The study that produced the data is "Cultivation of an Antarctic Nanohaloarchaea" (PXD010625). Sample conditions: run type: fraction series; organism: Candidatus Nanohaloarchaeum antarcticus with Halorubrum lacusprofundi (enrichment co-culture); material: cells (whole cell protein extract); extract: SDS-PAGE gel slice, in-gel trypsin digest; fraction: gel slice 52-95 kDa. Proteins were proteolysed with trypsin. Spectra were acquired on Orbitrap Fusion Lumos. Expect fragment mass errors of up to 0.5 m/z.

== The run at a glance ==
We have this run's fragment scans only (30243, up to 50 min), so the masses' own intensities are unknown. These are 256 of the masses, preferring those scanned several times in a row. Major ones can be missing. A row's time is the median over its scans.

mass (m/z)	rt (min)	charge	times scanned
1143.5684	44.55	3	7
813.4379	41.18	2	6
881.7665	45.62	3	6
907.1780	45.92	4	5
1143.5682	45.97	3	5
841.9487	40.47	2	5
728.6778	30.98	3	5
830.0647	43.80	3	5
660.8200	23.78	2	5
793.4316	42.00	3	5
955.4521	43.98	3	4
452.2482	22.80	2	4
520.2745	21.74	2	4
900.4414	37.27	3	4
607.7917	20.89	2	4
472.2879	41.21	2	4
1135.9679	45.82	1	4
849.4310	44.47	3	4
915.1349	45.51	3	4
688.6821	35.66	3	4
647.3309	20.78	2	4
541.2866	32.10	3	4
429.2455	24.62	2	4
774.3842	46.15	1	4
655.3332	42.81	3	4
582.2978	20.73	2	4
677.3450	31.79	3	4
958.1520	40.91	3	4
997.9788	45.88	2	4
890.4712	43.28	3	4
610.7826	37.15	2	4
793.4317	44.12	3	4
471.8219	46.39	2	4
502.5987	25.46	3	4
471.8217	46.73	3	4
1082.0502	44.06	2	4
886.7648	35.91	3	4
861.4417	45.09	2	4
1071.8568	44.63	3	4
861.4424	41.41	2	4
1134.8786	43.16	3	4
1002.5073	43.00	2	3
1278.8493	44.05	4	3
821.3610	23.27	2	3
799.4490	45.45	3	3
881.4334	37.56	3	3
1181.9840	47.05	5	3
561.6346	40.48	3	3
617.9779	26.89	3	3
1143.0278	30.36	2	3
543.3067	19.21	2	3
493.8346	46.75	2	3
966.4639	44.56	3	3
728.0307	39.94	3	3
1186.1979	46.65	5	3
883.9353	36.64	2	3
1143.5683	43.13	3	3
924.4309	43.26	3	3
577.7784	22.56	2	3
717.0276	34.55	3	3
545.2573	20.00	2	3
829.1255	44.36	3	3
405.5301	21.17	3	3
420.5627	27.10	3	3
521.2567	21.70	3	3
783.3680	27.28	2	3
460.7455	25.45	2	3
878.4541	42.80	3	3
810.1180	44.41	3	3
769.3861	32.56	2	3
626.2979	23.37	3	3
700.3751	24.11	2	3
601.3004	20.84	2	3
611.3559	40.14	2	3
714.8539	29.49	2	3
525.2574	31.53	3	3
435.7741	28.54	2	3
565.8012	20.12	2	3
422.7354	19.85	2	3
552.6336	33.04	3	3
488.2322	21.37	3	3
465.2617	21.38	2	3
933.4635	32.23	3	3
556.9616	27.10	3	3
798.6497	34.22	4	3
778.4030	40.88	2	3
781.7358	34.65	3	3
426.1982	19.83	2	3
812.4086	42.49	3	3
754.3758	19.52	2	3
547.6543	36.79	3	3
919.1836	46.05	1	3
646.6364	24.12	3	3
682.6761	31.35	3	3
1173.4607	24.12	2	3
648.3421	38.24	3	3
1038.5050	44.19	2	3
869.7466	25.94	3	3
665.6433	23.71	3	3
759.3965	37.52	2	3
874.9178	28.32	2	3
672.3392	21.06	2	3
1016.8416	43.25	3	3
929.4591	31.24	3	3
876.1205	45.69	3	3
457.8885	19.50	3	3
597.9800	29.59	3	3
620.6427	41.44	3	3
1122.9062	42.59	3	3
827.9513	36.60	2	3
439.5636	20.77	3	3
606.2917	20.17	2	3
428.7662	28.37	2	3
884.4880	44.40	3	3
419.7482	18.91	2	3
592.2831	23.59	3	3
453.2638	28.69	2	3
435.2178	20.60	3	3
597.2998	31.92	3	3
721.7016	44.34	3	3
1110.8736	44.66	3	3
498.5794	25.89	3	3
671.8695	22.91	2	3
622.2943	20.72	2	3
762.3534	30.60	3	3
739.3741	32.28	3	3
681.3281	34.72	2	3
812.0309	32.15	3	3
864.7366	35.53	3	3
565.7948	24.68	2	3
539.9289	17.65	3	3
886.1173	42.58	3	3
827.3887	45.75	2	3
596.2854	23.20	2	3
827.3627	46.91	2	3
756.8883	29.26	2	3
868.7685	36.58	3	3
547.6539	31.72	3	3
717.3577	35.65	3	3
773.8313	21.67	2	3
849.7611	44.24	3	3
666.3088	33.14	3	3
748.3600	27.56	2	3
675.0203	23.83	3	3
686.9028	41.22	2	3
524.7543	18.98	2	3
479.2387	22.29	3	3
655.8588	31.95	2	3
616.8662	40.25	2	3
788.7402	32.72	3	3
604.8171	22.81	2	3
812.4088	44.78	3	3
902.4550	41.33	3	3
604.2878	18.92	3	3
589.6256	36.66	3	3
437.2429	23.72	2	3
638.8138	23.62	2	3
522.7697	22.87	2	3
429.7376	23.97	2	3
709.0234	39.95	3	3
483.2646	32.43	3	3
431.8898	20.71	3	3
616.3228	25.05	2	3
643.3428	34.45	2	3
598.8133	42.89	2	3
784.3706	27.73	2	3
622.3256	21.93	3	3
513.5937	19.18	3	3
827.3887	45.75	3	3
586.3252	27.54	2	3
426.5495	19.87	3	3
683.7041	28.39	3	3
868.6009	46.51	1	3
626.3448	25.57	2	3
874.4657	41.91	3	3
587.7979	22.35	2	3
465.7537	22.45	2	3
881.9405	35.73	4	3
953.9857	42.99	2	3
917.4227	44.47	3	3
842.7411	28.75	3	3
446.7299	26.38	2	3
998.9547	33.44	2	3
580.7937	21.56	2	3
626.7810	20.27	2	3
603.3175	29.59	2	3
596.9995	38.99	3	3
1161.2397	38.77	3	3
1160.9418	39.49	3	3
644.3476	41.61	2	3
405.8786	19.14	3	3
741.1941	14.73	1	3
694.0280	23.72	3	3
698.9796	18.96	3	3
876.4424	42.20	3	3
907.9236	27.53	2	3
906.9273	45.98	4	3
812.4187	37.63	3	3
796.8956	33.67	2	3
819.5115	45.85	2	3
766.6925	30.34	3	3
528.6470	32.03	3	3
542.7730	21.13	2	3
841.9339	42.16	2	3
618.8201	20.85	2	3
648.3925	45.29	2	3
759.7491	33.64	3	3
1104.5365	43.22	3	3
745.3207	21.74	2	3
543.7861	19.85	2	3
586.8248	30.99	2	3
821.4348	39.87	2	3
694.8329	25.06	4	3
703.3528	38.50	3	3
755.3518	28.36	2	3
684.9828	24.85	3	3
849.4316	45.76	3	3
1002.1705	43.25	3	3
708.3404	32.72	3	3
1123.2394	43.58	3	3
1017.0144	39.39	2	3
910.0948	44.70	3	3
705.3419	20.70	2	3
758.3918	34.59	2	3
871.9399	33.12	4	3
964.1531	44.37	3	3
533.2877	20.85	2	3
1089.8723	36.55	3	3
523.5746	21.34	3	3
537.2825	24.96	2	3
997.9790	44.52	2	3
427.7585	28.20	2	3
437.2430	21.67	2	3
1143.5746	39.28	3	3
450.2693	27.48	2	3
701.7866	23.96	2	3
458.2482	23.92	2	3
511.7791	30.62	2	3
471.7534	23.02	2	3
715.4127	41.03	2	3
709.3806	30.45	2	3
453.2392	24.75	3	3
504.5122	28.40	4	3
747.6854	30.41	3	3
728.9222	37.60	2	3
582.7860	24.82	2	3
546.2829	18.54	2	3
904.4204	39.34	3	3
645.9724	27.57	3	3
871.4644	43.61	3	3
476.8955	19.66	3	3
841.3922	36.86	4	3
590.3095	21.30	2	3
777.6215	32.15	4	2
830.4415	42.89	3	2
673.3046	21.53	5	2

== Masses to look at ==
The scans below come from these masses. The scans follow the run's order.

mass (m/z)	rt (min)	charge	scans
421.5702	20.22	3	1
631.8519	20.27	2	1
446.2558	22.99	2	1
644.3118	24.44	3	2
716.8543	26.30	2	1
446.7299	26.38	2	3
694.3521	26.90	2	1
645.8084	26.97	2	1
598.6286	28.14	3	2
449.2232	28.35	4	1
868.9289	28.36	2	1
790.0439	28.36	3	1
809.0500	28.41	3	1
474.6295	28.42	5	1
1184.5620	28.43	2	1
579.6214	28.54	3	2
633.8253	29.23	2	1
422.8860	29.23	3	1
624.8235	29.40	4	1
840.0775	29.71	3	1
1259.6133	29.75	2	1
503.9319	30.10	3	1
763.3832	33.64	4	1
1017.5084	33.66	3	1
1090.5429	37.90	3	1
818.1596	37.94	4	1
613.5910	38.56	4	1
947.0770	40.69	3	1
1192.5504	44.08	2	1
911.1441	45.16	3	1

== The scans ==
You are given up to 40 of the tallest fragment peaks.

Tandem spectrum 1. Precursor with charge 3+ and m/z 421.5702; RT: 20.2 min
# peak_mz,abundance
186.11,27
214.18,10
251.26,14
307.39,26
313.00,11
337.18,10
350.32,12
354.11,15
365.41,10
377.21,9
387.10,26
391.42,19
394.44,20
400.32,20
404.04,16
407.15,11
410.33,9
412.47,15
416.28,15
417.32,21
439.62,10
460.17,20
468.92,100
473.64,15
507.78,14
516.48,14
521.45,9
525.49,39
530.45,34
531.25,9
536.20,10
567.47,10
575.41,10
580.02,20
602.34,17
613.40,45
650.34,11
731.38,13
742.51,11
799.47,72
Interpreted peaks: 417.32 [y3 +KNR], 613.40 [y5 +PV], 307.39 [y5++], 742.51 [y6 +E], 799.47 [y7 +G], 468.92 [y8++ +H], 525.49 [y9++ +I], 214.18 [b2 +NV], 521.45 [b5 +IHG], 650.34 [b6 +E], 365.41 [b7-H2O++], 186.11 [a2], 400.32 [y7++ or y3-NH3], 516.48 [y4 or y9-H2O++]
Candidate sequences:
- NVIHGEPVKNR (confidence 99%)

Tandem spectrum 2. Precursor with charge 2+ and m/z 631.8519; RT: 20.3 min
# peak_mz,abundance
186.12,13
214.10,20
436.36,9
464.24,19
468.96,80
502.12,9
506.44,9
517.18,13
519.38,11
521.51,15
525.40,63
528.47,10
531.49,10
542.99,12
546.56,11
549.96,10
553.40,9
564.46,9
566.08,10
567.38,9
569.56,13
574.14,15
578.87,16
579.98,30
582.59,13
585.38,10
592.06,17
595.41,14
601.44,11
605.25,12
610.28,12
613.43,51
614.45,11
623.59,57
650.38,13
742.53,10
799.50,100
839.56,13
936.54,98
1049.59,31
The same neutral mass as scan 1, at another charge and at about the same time. Recurring here: that scan's b2, b6, y5, y6, y7, y8++ and y9++.
Interpreted peaks: 613.43 [y5], 742.53 [y6 +E], 799.50 [y7 +G], 936.54 [y8 +H], 468.96 [y8++], 1049.59 [y9 +I], 525.40 [y9++], 214.10 [b2 +NV], 464.24 [b4 +IH], 650.38 [b6 +GE], 595.41 [y5-H2O], 186.12 [a2], 436.36 [a4], 614.45 [y5 M+1]
Candidate sequences:
- NVIHGEPVKNR (confidence 99%)

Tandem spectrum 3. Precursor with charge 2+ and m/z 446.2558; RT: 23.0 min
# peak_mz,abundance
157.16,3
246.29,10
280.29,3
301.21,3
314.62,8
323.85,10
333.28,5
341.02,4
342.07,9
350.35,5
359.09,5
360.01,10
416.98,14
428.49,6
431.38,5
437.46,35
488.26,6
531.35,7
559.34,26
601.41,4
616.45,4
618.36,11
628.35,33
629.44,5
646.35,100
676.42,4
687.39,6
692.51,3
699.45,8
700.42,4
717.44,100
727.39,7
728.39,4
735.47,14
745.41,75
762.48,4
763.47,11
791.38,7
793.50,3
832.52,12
Interpreted peaks: 246.29 [y2 +VK], 333.28 [y3 +S], 735.47 [y7], 488.26 [b4], 559.34 [b5 +A], 646.35 [b6 +S], 323.85 [b6++], 745.41 [b7 +V], 628.35 [b6-H2O], 727.39 [b7-H2O], 531.35 [a5], 618.36 [a6], 717.44 [a7 or y7-H2O], 437.46 [precursor-H2O++]
Candidate sequences:
- RPSFASVK (confidence 90%)

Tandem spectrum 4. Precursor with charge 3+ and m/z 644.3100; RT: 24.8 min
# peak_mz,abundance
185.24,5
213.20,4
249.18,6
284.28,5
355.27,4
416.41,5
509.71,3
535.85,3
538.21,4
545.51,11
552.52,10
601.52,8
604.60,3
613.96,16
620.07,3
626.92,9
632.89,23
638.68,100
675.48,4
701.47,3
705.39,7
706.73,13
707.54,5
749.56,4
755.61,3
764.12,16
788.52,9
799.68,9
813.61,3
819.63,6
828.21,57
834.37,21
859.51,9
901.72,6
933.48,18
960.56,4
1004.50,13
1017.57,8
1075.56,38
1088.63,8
Interpreted peaks: 416.41 [y3 +KLR], 675.48 [y6 +SGD], 933.48 [y8 +EE], 545.51 [y9++ +R], 613.96 [y10++ +H], 706.73 [y11++ +W], 764.12 [y12++ +N], 509.71 [y12+++], 799.68 [y13++ +A], 828.21 [y14++ +G], 552.52 [y14+++], 901.72 [y15++ +F], 601.52 [y15+++], 705.39 [b6], 249.18 [a2], 638.68 [precursor-H2O+++]
Candidate sequences:
- EFGANWHREESGDKLR (confidence 99%)

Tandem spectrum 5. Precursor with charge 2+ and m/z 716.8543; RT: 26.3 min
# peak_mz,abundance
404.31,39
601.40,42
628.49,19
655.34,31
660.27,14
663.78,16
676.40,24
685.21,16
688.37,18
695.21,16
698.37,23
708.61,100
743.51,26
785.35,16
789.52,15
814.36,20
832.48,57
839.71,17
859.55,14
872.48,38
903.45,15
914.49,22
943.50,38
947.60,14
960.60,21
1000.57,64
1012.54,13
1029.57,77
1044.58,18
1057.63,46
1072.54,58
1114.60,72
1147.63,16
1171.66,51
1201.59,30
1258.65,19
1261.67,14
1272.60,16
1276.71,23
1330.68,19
Interpreted peaks: 404.31 [y4], 832.48 [y8], 947.60 [y9 +D], 1147.63 [y11 +VT], 1276.71 [y12 +E], 601.40 [b5], 785.35 [b7 +AI], 914.49 [b8 +E], 1029.57 [b9 +D], 1171.66 [b11 +AA], 1258.65 [b12 +S], 743.51 [y7-H2O], 655.34 [b6-NH3], 1012.54 [b9-NH3]
Candidate sequences:
- REVTDAIEDAASR (confidence 99%)

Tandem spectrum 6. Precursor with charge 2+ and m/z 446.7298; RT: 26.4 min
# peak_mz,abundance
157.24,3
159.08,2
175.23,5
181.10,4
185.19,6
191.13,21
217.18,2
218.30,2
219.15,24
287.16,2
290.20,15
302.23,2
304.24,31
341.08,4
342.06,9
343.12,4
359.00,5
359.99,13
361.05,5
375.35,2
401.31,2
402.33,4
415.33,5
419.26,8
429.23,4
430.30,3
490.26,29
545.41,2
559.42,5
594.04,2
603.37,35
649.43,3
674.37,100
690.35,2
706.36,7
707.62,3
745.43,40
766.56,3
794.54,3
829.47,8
Interpreted peaks: 175.23 [y1 +R], 304.24 [y2 +E], 419.26 [y3 +D], 490.26 [y4 +A], 603.37 [y5 +L], 302.23 [y5++], 674.37 [y6 +A], 745.43 [y7 +A], 219.15 [b2 +FA], 290.20 [b3 +A], 157.24 [y1-H2O], 287.16 [y2-NH3], 191.13 [a2], 375.35 [a4], 690.35 [a7]
Candidate sequences:
- FAALADER (confidence 99%)

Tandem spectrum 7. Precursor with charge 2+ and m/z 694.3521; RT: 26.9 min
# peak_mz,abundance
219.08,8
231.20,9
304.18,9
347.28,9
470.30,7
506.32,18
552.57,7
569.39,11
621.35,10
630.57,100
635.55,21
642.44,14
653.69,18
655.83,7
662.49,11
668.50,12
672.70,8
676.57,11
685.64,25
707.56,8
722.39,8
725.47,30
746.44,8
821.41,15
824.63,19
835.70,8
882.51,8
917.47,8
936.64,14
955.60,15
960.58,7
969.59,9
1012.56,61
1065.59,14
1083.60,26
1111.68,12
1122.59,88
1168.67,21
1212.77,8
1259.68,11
Interpreted peaks: nothing assigned
Candidate sequences: none found

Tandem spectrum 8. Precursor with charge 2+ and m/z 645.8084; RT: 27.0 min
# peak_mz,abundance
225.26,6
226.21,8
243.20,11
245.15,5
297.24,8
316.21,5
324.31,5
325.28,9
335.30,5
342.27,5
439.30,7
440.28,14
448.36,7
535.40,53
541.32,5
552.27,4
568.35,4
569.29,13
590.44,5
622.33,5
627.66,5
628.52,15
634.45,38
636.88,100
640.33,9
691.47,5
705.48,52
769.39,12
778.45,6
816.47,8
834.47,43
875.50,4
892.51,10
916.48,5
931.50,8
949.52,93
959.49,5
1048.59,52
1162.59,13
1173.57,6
Interpreted peaks: 335.30 [y2 +C(+57.02)R], 448.36 [y3 +L], 535.40 [y4 +S], 634.45 [y5 +V], 705.48 [y6 +A], 834.47 [y7 +E], 949.52 [y8 +D], 1048.59 [y9 +V], 1162.59 [y10 +N], 243.20 [b2 +QN], 342.27 [b3 +V], 816.47 [y7-H2O], 931.50 [y8-H2O], 225.26 [b2-H2O], 226.21 [b2-NH3], 324.31 [b3-H2O], 325.28 [b3-NH3], 439.30 [b4-H2O], 440.28 [b4-NH3], 568.35 [b5-H2O], 569.29 [b5-NH3], 640.33 [b6-NH3], 636.88 [precursor-H2O++]
Candidate sequences:
- QNVDEAVSLC(+57.02)R (confidence 99%)

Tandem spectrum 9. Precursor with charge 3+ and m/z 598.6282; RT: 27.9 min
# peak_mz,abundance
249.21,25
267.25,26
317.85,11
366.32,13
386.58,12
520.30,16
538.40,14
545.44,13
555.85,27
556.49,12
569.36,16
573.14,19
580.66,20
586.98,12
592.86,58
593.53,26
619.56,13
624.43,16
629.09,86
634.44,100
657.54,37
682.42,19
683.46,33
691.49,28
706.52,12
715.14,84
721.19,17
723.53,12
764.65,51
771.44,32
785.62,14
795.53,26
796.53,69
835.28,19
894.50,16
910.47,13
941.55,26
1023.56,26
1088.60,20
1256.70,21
Interpreted peaks: 634.44 [y5], 317.85 [y5++], 771.44 [y6 +H], 941.55 [y8 +GL], 1088.60 [y9 +F], 1256.70 [y11 +PA], 629.09 [y11++], 715.14 [y12++ +D(+57.02)], 764.65 [y13++ +V], 555.85 [y14+++ +H], 267.25 [b2 +EH], 366.32 [b3 +V], 538.40 [b4 +D(+57.02)], 910.47 [b8], 1023.56 [b9 +L], 249.21 [b2-H2O], 520.30 [b4-H2O or y4-NH3], 580.66 [y10++ or b10++], 592.86 [precursor-H2O+++]
Candidate sequences:
- EHVD(+57.02)PAFGLHPYQAR (confidence 85%)

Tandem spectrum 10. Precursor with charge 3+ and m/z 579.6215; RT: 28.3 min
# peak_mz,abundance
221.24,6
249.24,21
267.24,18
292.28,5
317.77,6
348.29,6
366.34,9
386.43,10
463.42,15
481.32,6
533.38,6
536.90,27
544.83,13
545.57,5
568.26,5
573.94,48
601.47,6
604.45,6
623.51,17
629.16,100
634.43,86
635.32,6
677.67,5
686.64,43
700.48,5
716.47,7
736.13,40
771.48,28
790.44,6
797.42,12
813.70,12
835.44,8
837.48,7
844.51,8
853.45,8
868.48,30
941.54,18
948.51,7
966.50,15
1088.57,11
Relative to scan 9, the neutral mass is about 57.02 Da lighter. Shared peaks include that scan's b2, b3, y5, y5++, y6, y8, y9 and y11++. Shifted by that mass, divided by the ion's charge: that scan's b4 to 481.32, b8 to 853.45, b9 to 966.50, y12++ to 686.64, y13++ to 736.13.
Interpreted peaks: 634.43 [y5], 317.77 [y5++], 771.48 [y6 +H], 386.43 [y6++], 941.54 [y8 +GL], 1088.57 [y9 +F], 544.83 [y9++], 629.16 [y11++ +PA], 686.64 [y12++ +D], 736.13 [y13++ +V], 536.90 [y14+++ +H], 267.24 [b2 +EH], 366.34 [b3 +V], 481.32 [b4 +D], 853.45 [b8], 966.50 [b9 +L], 249.24 [b2-H2O], 348.29 [b3-H2O], 835.44 [b8-H2O], 948.51 [b9-H2O], 573.94 [precursor-H2O+++], 635.32 [y5 M+1]
Candidate sequences:
- EHVDPAFGLHPYQAR (confidence 99%)

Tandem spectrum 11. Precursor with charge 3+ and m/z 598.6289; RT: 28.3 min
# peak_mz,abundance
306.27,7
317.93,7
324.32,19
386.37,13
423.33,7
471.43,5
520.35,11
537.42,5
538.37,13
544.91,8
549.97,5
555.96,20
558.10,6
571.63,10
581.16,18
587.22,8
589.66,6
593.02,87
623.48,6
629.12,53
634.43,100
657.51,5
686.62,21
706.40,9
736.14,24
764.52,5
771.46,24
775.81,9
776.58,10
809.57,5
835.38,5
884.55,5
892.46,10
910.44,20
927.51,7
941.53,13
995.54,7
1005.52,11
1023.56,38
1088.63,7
Interpreted peaks: 537.42 [y4], 634.43 [y5 +P], 317.93 [y5++], 771.46 [y6 +H], 386.37 [y6++], 884.55 [y7 +L], 941.53 [y8 +G], 471.43 [y8++], 1088.63 [y9 +F], 544.91 [y9++], 629.12 [y11++ +PA], 686.62 [y12++ +D], 736.14 [y13++ +V], 555.96 [y14+++ +H(+57.02)], 324.32 [b2 +EH(+57.02)], 423.33 [b3 +V], 538.37 [b4 +D], 706.40 [b6 +PA], 910.44 [b8 +FG], 1023.56 [b9 +L], 581.16 [b10++ +H], 306.27 [b2-H2O], 835.38 [b7-H2O], 892.46 [b8-H2O], 1005.52 [b9-H2O], 520.35 [y4-NH3 or b4-H2O], 593.02 [precursor-H2O+++]
Candidate sequences:
- EH(+57.02)VDPAFGLHPYQAR (confidence 35%)
- (+57.02)-EHVDPAFGLHPYQAR (confidence 30%)
- E(+57.02)HVDPAFGLHPYQAR (confidence 10%)
Localization is not certain.

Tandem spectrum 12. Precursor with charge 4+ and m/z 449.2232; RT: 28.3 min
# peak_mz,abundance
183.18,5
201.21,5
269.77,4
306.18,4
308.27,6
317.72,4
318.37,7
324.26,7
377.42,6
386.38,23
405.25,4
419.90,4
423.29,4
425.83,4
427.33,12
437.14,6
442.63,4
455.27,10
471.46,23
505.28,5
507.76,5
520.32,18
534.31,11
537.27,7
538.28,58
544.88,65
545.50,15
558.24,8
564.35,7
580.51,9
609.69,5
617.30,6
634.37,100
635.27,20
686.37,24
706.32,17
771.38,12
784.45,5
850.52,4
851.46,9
Interpreted peaks: 537.27 [y4], 634.37 [y5 +P], 317.72 [y5++], 771.38 [y6 +H], 386.38 [y6++], 471.46 [y8++ +GL], 544.88 [y9++ +F], 580.51 [y10++ +A], 686.37 [y12++ +DP], 324.26 [b2 +EH(+57.02)], 423.29 [b3 +V], 538.28 [b4 +D], 706.32 [b6 +PA], 427.33 [b7++ +F], 306.18 [b2-H2O], 405.25 [b3-H2O], 520.32 [y4-NH3 or b4-H2O]
Candidate sequences:
- EH(+57.02)VDPAFGLHPYQAR (confidence 35%)
- (+57.02)-EHVDPAFGLHPYQAR (confidence 25%)
- E(+57.02)HVDPAFGLHPYQAR (confidence 15%)
Localization is not certain.

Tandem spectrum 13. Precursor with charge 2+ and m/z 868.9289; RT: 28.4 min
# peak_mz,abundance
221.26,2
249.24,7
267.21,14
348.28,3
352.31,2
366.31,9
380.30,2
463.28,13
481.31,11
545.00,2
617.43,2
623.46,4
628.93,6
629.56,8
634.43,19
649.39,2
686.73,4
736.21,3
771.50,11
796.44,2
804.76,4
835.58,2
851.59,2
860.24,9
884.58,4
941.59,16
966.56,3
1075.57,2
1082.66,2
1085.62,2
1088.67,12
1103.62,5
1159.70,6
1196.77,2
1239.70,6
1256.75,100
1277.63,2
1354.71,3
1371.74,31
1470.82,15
The same neutral mass as scan 10, at another charge and at about the same time. The peaks in common include scan 10's y5, y6, y8, y9, y9++, y11++, y12++ and y13++.
Interpreted peaks: 634.43 [y5], 771.50 [y6 +H], 884.58 [y7 +L], 941.59 [y8 +G], 1088.67 [y9 +F], 545.00 [y9++], 1159.70 [y10 +A], 1256.75 [y11 +P], 628.93 [y11++], 1371.74 [y12 +D], 686.73 [y12++], 1470.82 [y13 +V], 736.21 [y13++], 804.76 [y14++ +H], 267.21 [b2 +EH], 366.31 [b3 +V], 481.31 [b4 +D], 649.39 [b6 +PA], 796.44 [b7 +F], 966.56 [b9 +GL], 1103.62 [b10 +H], 617.43 [y5-NH3], 1239.70 [y11-NH3], 1354.71 [y12-NH3], 249.24 [b2-H2O], 348.28 [b3-H2O], 463.28 [b4-H2O], 835.58 [b8-H2O], 1085.62 [b10-H2O], 860.24 [precursor-H2O++]
Candidate sequences:
- EHVDPAFGLHPYQAR (confidence 99%)

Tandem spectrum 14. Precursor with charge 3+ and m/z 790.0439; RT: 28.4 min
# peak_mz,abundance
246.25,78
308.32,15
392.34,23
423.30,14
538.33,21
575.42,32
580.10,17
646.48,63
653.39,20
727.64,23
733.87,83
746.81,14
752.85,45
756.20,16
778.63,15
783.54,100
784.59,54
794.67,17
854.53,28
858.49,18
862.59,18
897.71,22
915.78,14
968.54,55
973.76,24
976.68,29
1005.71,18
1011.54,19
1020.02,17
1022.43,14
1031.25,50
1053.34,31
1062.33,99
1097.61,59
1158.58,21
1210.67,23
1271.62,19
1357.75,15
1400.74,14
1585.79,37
Interpreted peaks: 246.25 [y2 +AR], 575.42 [y5 +TLD], 646.48 [y6 +A], 783.54 [y7 +H], 392.34 [y7++], 854.53 [y8 +A], 968.54 [y9 +N], 1210.67 [y11 +IE], 1357.75 [y12 +F], 794.67 [y14++ +TE], 858.49 [y15++ +K], 973.76 [y17++ +DD], 1031.25 [y18++ +D], 752.85 [y20+++ +GH], 308.32 [b3 +LGH], 423.30 [b4 +D], 538.33 [b5 +D], 653.39 [b6 +D], 1011.54 [b9 +KTE], 1158.58 [b10 +F], 580.10 [b10++], 1271.62 [b11 +I], 1400.74 [b12 +E], 1585.79 [b14 +NA], 897.71 [b16++ +HA], 1062.33 [b19++ +TLD], 1053.34 [b19-H2O++], 1097.61 [y10 or b20++], 784.59 [y7 M+1]
Candidate sequences:
- LGHDDDKTEFIENAHATLDAR (confidence 99%)

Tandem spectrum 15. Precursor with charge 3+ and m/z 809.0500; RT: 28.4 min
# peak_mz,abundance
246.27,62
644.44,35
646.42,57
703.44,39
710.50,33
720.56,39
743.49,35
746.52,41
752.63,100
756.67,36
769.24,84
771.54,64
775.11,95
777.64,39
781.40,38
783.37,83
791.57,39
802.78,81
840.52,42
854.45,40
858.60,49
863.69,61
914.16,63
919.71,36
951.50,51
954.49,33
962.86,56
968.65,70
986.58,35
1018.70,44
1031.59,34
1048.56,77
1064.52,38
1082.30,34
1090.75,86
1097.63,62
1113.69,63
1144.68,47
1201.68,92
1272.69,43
Interpreted peaks: 246.27 [y2 +AR], 646.42 [y6], 783.37 [y7 +H], 854.45 [y8 +A], 968.65 [y9 +N], 1097.63 [y10 +E], 858.60 [y15++], 752.63 [y19+++], 771.54 [y20+++ +G], 710.50 [b6], 1090.75 [b19++]
Candidate sequences:
- LGH(+57.02)DDDKTEFIENAHATLDAR (confidence 10%)
- (+57.02)-LGHDDDKTEFIENAHATLDAR (confidence 10%)
- LGHDD(+57.02)DKTEFIENAHATLDAR (confidence 5%)
- LGHDDD(+57.02)KTEFIENAHATLDAR (confidence 5%)
Localization is not certain.

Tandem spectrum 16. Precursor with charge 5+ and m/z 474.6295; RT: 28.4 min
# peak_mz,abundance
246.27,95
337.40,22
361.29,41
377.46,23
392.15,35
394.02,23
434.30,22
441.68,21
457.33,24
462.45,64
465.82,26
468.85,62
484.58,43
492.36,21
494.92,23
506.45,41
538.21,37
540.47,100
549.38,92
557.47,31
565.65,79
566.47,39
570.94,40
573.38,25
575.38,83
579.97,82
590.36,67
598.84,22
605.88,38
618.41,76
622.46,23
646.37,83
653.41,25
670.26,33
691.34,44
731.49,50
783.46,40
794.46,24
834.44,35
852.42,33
Interpreted peaks: 246.27 [y2 +AR], 361.29 [y3 +D], 575.38 [y5 +TL], 646.37 [y6 +A], 783.46 [y7 +H], 549.38 [y10++ +ENA], 605.88 [y11++ +I], 794.46 [y14++ +TEF], 538.21 [b5], 653.41 [b6 +D], 441.68 [b8++ +KT], 506.45 [b9++ +E], 579.97 [b10++ +F], 598.84 [b16+++], 457.33 [y4-NH3]
Candidate sequences:
- LGHDDDKTEFIENAHATLDAR at M+1 (confidence 99%)

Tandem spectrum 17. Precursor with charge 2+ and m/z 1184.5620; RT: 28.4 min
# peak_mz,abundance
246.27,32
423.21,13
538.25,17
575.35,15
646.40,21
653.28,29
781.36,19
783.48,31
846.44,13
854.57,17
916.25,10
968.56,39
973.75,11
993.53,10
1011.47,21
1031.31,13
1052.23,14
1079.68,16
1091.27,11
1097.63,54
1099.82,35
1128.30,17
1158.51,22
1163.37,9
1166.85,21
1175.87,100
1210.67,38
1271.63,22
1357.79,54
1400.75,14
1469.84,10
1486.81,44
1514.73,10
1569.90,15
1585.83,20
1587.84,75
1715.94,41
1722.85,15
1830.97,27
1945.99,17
The same neutral mass as scan 14, at another charge and at about the same time. Recurring here: scan 14's y6, y7, y8, y9, y11, y12, y17++ and y18++.
Interpreted peaks: 246.27 [y2 +AR], 575.35 [y5 +TLD], 646.40 [y6 +A], 783.48 [y7 +H], 854.57 [y8 +A], 968.56 [y9 +N], 1097.63 [y10 +E], 1210.67 [y11 +I], 1357.79 [y12 +F], 1486.81 [y13 +E], 1587.84 [y14 +T], 1715.94 [y15 +K], 1830.97 [y16 +D], 916.25 [y16++], 1945.99 [y17 +D], 973.75 [y17++], 1031.31 [y18++ +D], 1099.82 [y19++ +H], 1128.30 [y20++ +G], 423.21 [b4], 538.25 [b5 +D], 653.28 [b6 +D], 781.36 [b7 +K], 1011.47 [b9 +TE], 1158.51 [b10 +F], 1271.63 [b11 +I], 1400.75 [b12 +E], 1514.73 [b13 +N], 1585.83 [b14 +A], 1722.85 [b15 +H], 1079.68 [y10-H2O], 1469.84 [y13-NH3], 1569.90 [y14-H2O], 993.53 [b9-H2O], 1175.87 [precursor-H2O++]
Candidate sequences:
- LGHDDDKTEFIENAHATLDAR (confidence 99%)

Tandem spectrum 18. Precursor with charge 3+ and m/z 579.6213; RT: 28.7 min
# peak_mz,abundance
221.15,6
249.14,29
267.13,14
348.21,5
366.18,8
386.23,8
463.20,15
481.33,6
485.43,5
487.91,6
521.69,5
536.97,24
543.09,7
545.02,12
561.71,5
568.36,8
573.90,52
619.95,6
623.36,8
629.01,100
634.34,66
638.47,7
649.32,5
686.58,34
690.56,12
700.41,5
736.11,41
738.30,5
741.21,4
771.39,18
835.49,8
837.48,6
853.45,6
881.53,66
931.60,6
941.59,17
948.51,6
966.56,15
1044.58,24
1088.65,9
The same precursor as scan 10 and at about the same time. The peaks in common include that scan's y6++, y8, y9, y9++, y11++, y12++, y13++ and y14+++.
Interpreted peaks: 634.34 [y5], 771.39 [y6 +H], 386.23 [y6++], 941.59 [y8 +GL], 1088.65 [y9 +F], 545.02 [y9++], 629.01 [y11++ +PA], 686.58 [y12++ +D], 736.11 [y13++ +V], 536.97 [y14+++ +H], 267.13 [b2 +EH], 366.18 [b3 +V], 481.33 [b4 +D], 649.32 [b6 +PA], 853.45 [b8 +FG], 966.56 [b9 +L], 619.95 [y11-H2O++], 249.14 [b2-H2O], 348.21 [b3-H2O], 463.20 [b4-H2O], 835.49 [b8-H2O], 948.51 [b9-H2O], 573.90 [precursor-H2O+++]
Candidate sequences:
- EHVDPAFGLHPYQAR (confidence 99%)

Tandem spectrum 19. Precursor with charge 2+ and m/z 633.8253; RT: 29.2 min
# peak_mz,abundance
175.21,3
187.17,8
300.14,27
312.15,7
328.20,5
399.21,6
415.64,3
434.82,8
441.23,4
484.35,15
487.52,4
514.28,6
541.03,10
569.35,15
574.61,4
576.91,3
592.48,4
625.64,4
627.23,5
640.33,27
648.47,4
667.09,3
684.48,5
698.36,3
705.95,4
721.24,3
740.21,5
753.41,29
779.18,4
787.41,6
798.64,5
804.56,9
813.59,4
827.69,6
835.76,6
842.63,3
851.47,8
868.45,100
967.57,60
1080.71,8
Interpreted peaks: 175.21 [y1 +R], 312.15 [y2 +H], 441.23 [y3 +E], 569.35 [y4 +Q], 640.33 [y5 +A], 753.41 [y6 +L], 868.45 [y7 +D], 434.82 [y7++], 967.57 [y8 +V], 484.35 [y8++], 1080.71 [y9 +L], 541.03 [y9++], 187.17 [b2 +DA], 300.14 [b3 +L], 399.21 [b4 +V], 514.28 [b5 +D], 627.23 [b6 +L], 698.36 [b7 +A], 851.47 [y7-NH3]
Candidate sequences:
- DALVDLAQEHR (confidence 99%)

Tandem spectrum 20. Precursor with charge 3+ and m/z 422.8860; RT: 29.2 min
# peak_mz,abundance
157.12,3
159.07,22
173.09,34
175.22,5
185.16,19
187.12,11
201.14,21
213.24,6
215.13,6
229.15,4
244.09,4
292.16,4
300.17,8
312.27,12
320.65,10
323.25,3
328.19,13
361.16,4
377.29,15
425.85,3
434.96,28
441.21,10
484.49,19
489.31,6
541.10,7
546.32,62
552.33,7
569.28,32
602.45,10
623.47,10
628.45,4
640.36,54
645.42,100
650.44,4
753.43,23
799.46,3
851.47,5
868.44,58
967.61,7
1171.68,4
Same neutral mass as scan 19, in a different charge state and at about the same time. Shared peaks include that scan's y4, y5, y6, y7, y7++, y8, y8++ and y9++.
Interpreted peaks: 175.22 [y1 +R], 312.27 [y2 +H], 441.21 [y3 +E], 569.28 [y4 +Q], 640.36 [y5 +A], 320.65 [y5++], 753.43 [y6 +L], 377.29 [y6++], 868.44 [y7 +D], 434.96 [y7++], 967.61 [y8 +V], 484.49 [y8++], 323.25 [y8+++], 541.10 [y9++ +L], 361.16 [y9+++], 187.12 [b2 +DA], 300.17 [b3 +L], 546.32 [b10++], 552.33 [y4-NH3], 851.47 [y7-NH3], 425.85 [y7-H2O++], 159.07 [a2]
Candidate sequences:
- DALVDLAQEHR (confidence 99%)

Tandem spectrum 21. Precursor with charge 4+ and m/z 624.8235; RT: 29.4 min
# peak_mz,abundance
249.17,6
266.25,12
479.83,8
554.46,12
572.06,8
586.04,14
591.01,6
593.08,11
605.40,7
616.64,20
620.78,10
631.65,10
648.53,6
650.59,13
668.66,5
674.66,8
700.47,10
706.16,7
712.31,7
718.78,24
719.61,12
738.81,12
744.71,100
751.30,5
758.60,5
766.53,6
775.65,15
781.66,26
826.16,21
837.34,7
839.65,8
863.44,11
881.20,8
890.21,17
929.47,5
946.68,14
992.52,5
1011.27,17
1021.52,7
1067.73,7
Interpreted peaks: 554.46 [y5], 766.53 [y7 +PD], 593.08 [y10++ +VYR], 650.59 [y11++ +D], 479.83 [y12+++ +H], 775.65 [y13++ +L], 826.16 [y14++ +T], 890.21 [y15++ +Q], 946.68 [y16++ +L], 631.65 [y16+++], 1011.27 [y17++ +E], 674.66 [y17+++], 712.31 [y18+++ +L], 744.71 [y19+++ +P], 266.25 [b2 +HQ], 605.40 [b5 +PLE], 881.20 [y15-H2O++], 249.17 [b2-NH3], 700.47 [b6-H2O], 929.47 [b8-H2O], 718.78 [y12++ or b6], 620.78 [precursor-H2O++++]
Candidate sequences:
- HQPLELQTLHDVYRPDAPPNR (confidence 99%)

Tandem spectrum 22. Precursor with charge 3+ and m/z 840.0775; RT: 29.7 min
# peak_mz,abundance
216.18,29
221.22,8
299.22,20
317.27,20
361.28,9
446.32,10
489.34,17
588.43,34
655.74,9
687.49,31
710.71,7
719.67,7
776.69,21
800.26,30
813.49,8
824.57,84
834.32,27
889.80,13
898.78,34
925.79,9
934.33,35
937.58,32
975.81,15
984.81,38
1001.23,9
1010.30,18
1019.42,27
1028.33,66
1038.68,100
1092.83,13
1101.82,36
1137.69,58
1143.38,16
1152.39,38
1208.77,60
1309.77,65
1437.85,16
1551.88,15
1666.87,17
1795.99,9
Interpreted peaks: 361.28 [y3 +GER], 489.34 [y4 +Q], 588.43 [y5 +V], 687.49 [y6 +V], 824.57 [y7 +H], 937.58 [y8 +I], 1038.68 [y9 +T], 1137.69 [y10 +V], 1208.77 [y11 +A], 1309.77 [y12 +T], 1437.85 [y13 +Q], 719.67 [y13++], 1551.88 [y14 +N], 776.69 [y14++], 1666.87 [y15 +D], 1795.99 [y16 +E], 898.78 [y16++], 934.33 [y17++ +A], 984.81 [y18++ +T], 1028.33 [y19++ +S], 1101.82 [y20++ +F], 1152.39 [y21++ +T], 216.18 [b2 +SQ], 317.27 [b3 +T], 710.71 [y13-H2O++], 889.80 [y16-H2O++], 975.81 [y18-H2O++], 1092.83 [y20-H2O++], 1143.38 [y21-H2O++], 299.22 [b3-H2O], 446.32 [b4-H2O], 655.74 [y12++ or b12++], 1019.42 [y19-H2O++ or y19-NH3++]
Candidate sequences:
- SQTFSTAEDNQTAVTIHVVQGER (confidence 99%)

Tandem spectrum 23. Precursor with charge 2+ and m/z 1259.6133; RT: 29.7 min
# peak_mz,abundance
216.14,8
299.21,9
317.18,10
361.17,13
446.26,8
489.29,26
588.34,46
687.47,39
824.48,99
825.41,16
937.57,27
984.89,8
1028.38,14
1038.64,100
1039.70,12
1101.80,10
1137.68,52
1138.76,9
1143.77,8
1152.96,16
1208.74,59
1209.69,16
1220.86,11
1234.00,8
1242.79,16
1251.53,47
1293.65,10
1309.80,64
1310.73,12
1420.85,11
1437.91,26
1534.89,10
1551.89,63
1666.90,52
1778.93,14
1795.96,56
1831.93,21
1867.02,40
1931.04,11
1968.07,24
The same neutral mass as scan 22, at another charge and at about the same time. Shared peaks include that scan's y12, y13, y14, y15, y16, y18++, y19++ and y20++.
Interpreted peaks: 361.17 [y3 +GER], 489.29 [y4 +Q], 588.34 [y5 +V], 687.47 [y6 +V], 824.48 [y7 +H], 937.57 [y8 +I], 1038.64 [y9 +T], 1137.68 [y10 +V], 1208.74 [y11 +A], 1309.80 [y12 +T], 1437.91 [y13 +Q], 1551.89 [y14 +N], 1666.90 [y15 +D], 1795.96 [y16 +E], 1867.02 [y17 +A], 1968.07 [y18 +T], 984.89 [y18++], 1028.38 [y19++ +S], 1101.80 [y20++ +F], 216.14 [b2 +SQ], 317.18 [b3 +T], 1831.93 [b17], 1931.04 [b18 +V], 1420.85 [y13-NH3], 1534.89 [y14-NH3], 1778.93 [y16-NH3], 299.21 [b3-H2O], 446.26 [b4-H2O], 1293.65 [b12-NH3], 1251.53 [precursor-NH3++], 825.41 [y7 M+1], 1039.70 [y9 M+1], 1138.76 [y10 M+1], 1209.69 [y11 M+1], 1310.73 [y12 M+1]
Candidate sequences:
- SQTFSTAEDNQTAVTIHVVQGER (confidence 99%)

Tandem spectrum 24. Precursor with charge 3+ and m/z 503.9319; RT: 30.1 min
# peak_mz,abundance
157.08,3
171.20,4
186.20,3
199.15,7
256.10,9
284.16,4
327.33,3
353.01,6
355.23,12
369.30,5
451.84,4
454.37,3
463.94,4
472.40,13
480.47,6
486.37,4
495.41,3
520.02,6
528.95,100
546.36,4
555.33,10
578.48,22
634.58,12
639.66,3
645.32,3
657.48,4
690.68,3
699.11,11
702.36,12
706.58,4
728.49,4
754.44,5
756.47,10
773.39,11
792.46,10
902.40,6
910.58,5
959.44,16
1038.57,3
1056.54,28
Interpreted peaks: 555.33 [y5], 702.36 [y6 +F], 773.39 [y7 +A], 902.40 [y8 +E], 959.44 [y9 +G], 480.47 [y9++], 1056.54 [y10 +P], 528.95 [y10++], 578.48 [y11++ +V], 256.10 [b3 +GVV], 355.23 [b4 +V], 454.37 [b5 +V], 1038.57 [y10-H2O]
Candidate sequences:
- GVVVVPGEAFGEHGR (confidence 99%)

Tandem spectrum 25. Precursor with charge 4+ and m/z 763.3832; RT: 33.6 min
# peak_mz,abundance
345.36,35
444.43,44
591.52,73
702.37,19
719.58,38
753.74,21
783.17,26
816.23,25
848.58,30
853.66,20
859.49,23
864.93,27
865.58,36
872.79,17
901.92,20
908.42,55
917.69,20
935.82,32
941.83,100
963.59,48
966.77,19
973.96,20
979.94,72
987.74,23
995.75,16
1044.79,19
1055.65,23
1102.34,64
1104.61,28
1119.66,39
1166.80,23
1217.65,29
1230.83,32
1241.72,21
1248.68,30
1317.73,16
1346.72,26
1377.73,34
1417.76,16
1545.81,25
Interpreted peaks: 345.36 [y3 +GIR], 444.43 [y4 +V], 591.52 [y5 +F], 719.58 [y6 +Q], 848.58 [y7 +E], 963.59 [y8 +D], 1119.66 [y10 +GV], 1248.68 [y11 +E], 1377.73 [y12 +E], 753.74 [y13++ +K], 917.69 [y16++ +EAQ], 783.17 [y21+++], 864.93 [y23+++ +FV], 941.83 [y25+++ +TE], 979.94 [y26+++ +D], 1104.61 [b10], 1217.65 [b11 +L], 1346.72 [b12 +E], 1417.76 [b13 +A], 1545.81 [b14 +Q], 966.77 [b17++ +KEE], 1044.79 [b19++ +GV], 1102.34 [b20++ +D], 1166.80 [b21++ +E], 1230.83 [b22++ +Q], 702.37 [y6-NH3], 901.92 [b16++ or y24-H2O+++], 973.96 [y17++ or y26-H2O+++]
Candidate sequences:
- LDTEFVGRDALEAQKEEGVDEQFVGIR (confidence 99%)

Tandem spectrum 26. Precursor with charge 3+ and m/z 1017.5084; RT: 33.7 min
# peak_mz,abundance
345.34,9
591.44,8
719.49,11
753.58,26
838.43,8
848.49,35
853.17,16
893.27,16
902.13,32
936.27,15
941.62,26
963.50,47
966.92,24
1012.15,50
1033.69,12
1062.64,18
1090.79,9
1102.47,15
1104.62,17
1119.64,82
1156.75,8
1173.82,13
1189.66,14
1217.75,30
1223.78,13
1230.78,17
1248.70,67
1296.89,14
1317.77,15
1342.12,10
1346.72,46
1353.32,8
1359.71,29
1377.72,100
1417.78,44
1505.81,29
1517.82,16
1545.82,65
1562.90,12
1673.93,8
The same neutral mass as scan 25, at another charge and at about the same time. Recurring here: scan 25's y6, y7, y8, y10, y11, y12, y13++ and y25+++.
Interpreted peaks: 345.34 [y3 +GIR], 591.44 [y5 +FV], 719.49 [y6 +Q], 848.49 [y7 +E], 963.50 [y8 +D], 1062.64 [y9 +V], 1119.64 [y10 +G], 1248.70 [y11 +E], 1377.72 [y12 +E], 1505.81 [y13 +K], 753.58 [y13++], 853.17 [y15++ +AQ], 1173.82 [y21++], 1296.89 [y23++ +FV], 941.62 [y25+++ +TE], 1033.69 [b9], 1104.62 [b10 +A], 1217.75 [b11 +L], 1346.72 [b12 +E], 1417.78 [b13 +A], 1545.82 [b14 +Q], 1673.93 [b15 +K], 902.13 [b16++ +E], 966.92 [b17++ +E], 1230.78 [b22++], 1359.71 [y12-H2O], 893.27 [b16-H2O++], 1189.66 [a11], 1517.82 [a14], 1102.47 [b20++ or y10-NH3]
Candidate sequences:
- LDTEFVGRDALEAQKEEGVDEQFVGIR (confidence 99%)

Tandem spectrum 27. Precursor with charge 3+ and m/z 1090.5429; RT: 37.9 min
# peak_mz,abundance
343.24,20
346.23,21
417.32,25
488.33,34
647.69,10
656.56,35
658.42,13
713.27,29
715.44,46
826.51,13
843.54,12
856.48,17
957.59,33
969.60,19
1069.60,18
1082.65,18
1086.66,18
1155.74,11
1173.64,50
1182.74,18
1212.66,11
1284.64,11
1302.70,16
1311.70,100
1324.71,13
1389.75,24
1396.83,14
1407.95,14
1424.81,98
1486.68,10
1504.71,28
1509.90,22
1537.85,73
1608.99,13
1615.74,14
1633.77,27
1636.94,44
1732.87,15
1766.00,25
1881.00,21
Interpreted peaks: 346.23 [y3 +AQK], 417.32 [y4 +A], 488.33 [y5 +A], 658.42 [y7 +GI], 715.44 [y8 +G], 843.54 [y9 +Q], 957.59 [y10 +N], 1086.66 [y11 +E], 1173.64 [y12 +S], 1302.70 [y13 +E], 1389.75 [y14 +S], 1504.71 [y15 +D], 1633.77 [y16 +E], 1732.87 [y17 +V], 1407.95 [y27++], 343.24 [b3 +VNE], 1069.60 [b10], 1182.74 [b11 +L], 1311.70 [b12 +E], 656.56 [b12++], 1424.81 [b13 +I], 713.27 [b13++], 1537.85 [b14 +I], 1636.94 [b15 +V], 1766.00 [b16 +E], 1881.00 [b17 +D], 826.51 [y9-NH3], 1284.64 [y13-H2O], 1486.68 [y15-H2O], 1615.74 [y16-H2O], 1396.83 [a13], 1509.90 [a14], 1608.99 [a15]
Candidate sequences:
- VNEIGIDGRDLEIIVEDSESENQGGIAAAQK (confidence 99%)

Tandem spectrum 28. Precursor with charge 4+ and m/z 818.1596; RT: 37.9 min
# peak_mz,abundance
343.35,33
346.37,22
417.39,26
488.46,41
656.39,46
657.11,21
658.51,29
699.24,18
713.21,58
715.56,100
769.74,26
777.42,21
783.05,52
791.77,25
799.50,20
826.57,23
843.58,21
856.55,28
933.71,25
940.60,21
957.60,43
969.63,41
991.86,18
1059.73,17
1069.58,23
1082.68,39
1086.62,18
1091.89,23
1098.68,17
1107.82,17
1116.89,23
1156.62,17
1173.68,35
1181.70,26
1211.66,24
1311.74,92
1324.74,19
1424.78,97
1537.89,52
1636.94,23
The same neutral mass as scan 27, at another charge and at about the same time. Recurring here: scan 27's y4, y5, y7, y8, y9, y10, y11 and y12.
Interpreted peaks: 346.37 [y3 +AQK], 417.39 [y4 +A], 488.46 [y5 +A], 658.51 [y7 +GI], 715.56 [y8 +G], 843.58 [y9 +Q], 957.60 [y10 +N], 1086.62 [y11 +E], 1173.68 [y12 +S], 343.35 [b3 +VNE], 1069.58 [b10], 1311.74 [b12 +LE], 656.39 [b12++], 1424.78 [b13 +I], 713.21 [b13++], 1537.89 [b14 +I], 769.74 [b14++], 1636.94 [b15 +V], 826.57 [y9-NH3], 940.60 [y10-NH3], 1156.62 [y12-NH3]
Candidate sequences:
- VNEIGIDGRDLEIIVEDSESENQGGIAAAQK (confidence 99%)

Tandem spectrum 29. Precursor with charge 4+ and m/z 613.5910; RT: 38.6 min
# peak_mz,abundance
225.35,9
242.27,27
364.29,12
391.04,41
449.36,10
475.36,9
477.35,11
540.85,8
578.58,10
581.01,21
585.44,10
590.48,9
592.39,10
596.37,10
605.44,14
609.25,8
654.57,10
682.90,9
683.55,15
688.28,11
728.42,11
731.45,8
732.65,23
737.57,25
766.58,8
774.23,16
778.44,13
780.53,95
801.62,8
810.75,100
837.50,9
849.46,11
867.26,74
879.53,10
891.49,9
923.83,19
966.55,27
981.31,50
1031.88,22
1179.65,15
Interpreted peaks: nothing assigned
Candidate sequences: unknown

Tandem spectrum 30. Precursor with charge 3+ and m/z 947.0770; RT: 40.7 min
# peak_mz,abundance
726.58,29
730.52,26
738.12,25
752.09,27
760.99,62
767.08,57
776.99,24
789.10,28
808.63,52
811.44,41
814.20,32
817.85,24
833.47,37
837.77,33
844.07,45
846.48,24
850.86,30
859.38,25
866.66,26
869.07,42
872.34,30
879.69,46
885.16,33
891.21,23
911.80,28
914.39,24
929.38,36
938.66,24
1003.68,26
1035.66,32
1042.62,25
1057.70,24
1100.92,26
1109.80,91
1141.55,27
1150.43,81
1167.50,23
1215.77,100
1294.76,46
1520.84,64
Interpreted peaks: nothing assigned
Candidate sequences: no confident match

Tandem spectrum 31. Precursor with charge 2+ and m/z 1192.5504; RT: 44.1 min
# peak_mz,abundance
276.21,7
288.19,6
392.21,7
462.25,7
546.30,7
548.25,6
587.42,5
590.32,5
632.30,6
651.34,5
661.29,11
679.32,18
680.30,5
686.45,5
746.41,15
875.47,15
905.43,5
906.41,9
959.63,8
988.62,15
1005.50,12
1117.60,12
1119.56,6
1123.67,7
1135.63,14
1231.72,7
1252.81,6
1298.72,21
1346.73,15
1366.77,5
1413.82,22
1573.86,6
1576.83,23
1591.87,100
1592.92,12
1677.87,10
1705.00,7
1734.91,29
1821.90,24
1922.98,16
Interpreted peaks: 546.30 [y4], 746.41 [y6 +SI], 875.47 [y7 +E], 988.62 [y8 +I], 1135.63 [y9 +F], 1298.72 [y10 +Y], 1413.82 [y11 +D], 1576.83 [y12 +Y], 1677.87 [y13 +T], 1734.91 [y14 +G], 1821.90 [y15 +S], 1922.98 [y16 +T], 276.21 [b3 +FGA], 462.25 [b5 +AD], 1117.60 [y9-H2O], 632.30 [b7-H2O], 1231.72 [b12-H2O], 679.32 [a8]
Candidate sequences:
- FGAADTSGTYDYFIESILEER (confidence 99%)

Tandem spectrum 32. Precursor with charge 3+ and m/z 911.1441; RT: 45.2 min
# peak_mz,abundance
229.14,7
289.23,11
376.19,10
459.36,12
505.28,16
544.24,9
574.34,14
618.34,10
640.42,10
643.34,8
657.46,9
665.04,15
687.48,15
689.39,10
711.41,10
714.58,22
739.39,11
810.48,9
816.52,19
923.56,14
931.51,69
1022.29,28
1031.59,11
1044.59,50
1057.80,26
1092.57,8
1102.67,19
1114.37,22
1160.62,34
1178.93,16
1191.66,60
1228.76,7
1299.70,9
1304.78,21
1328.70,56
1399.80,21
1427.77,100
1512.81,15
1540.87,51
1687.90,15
Interpreted peaks: 289.23 [y3 +AAK], 459.36 [y5 +AV], 574.34 [y6 +D], 687.48 [y7 +I], 816.52 [y8 +E], 931.51 [y9 +D], 1044.59 [y10 +I], 1191.66 [y11 +F], 1304.78 [y12 +I], 1022.29 [y19++], 1057.80 [y20++ +A], 1114.37 [y21++ +L], 1178.93 [y22++ +E], 229.14 [b2 +DL], 376.19 [b3 +F], 505.28 [b4 +E], 618.34 [b5 +L], 689.39 [b6 +A], 1031.59 [b9 +GER], 1160.62 [b10 +E], 1328.70 [b12 +PA], 665.04 [b12++], 1427.77 [b13 +V], 714.58 [b13++], 1540.87 [b14 +I], 1687.90 [b15 +F], 1299.70 [y24-H2O++], 1399.80 [a13], 1512.81 [a14]
Candidate sequences:
- DLFELAGEREPAVIFIDEIDAVAAK (confidence 99%)

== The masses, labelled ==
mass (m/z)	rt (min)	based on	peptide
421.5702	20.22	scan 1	NVIHGEPVKNR
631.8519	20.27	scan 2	NVIHGEPVKNR
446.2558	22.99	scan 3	RPSFASVK
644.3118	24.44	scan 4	EFGANWHREESGDKLR
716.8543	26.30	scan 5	REVTDAIEDAASR
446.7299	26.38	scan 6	FAALADER
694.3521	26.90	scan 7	no label
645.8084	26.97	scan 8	QNVDEAVSLC(+57.02)R
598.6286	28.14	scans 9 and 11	EHVD(+57.02)PAFGLHPYQAR
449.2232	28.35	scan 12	EH(+57.02)VDPAFGLHPYQAR (only a guess)
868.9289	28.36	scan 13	EHVDPAFGLHPYQAR
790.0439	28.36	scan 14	LGHDDDKTEFIENAHATLDAR
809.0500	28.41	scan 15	LGH(+57.02)DDDKTEFIENAHATLDAR (only a guess)
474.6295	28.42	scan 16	LGHDDDKTEFIENAHATLDAR at M+1
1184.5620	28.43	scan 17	LGHDDDKTEFIENAHATLDAR
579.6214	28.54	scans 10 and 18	EHVDPAFGLHPYQAR
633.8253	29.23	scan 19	DALVDLAQEHR
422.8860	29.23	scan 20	DALVDLAQEHR
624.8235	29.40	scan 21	HQPLELQTLHDVYRPDAPPNR
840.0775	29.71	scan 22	SQTFSTAEDNQTAVTIHVVQGER
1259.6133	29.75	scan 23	SQTFSTAEDNQTAVTIHVVQGER
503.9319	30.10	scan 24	GVVVVPGEAFGEHGR
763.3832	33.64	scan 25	LDTEFVGRDALEAQKEEGVDEQFVGIR
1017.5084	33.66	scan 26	LDTEFVGRDALEAQKEEGVDEQFVGIR
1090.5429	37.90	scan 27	VNEIGIDGRDLEIIVEDSESENQGGIAAAQK
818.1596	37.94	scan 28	VNEIGIDGRDLEIIVEDSESENQGGIAAAQK
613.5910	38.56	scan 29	no label
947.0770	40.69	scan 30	no label
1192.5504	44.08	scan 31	FGAADTSGTYDYFIESILEER
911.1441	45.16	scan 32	DLFELAGEREPAVIFIDEIDAVAAK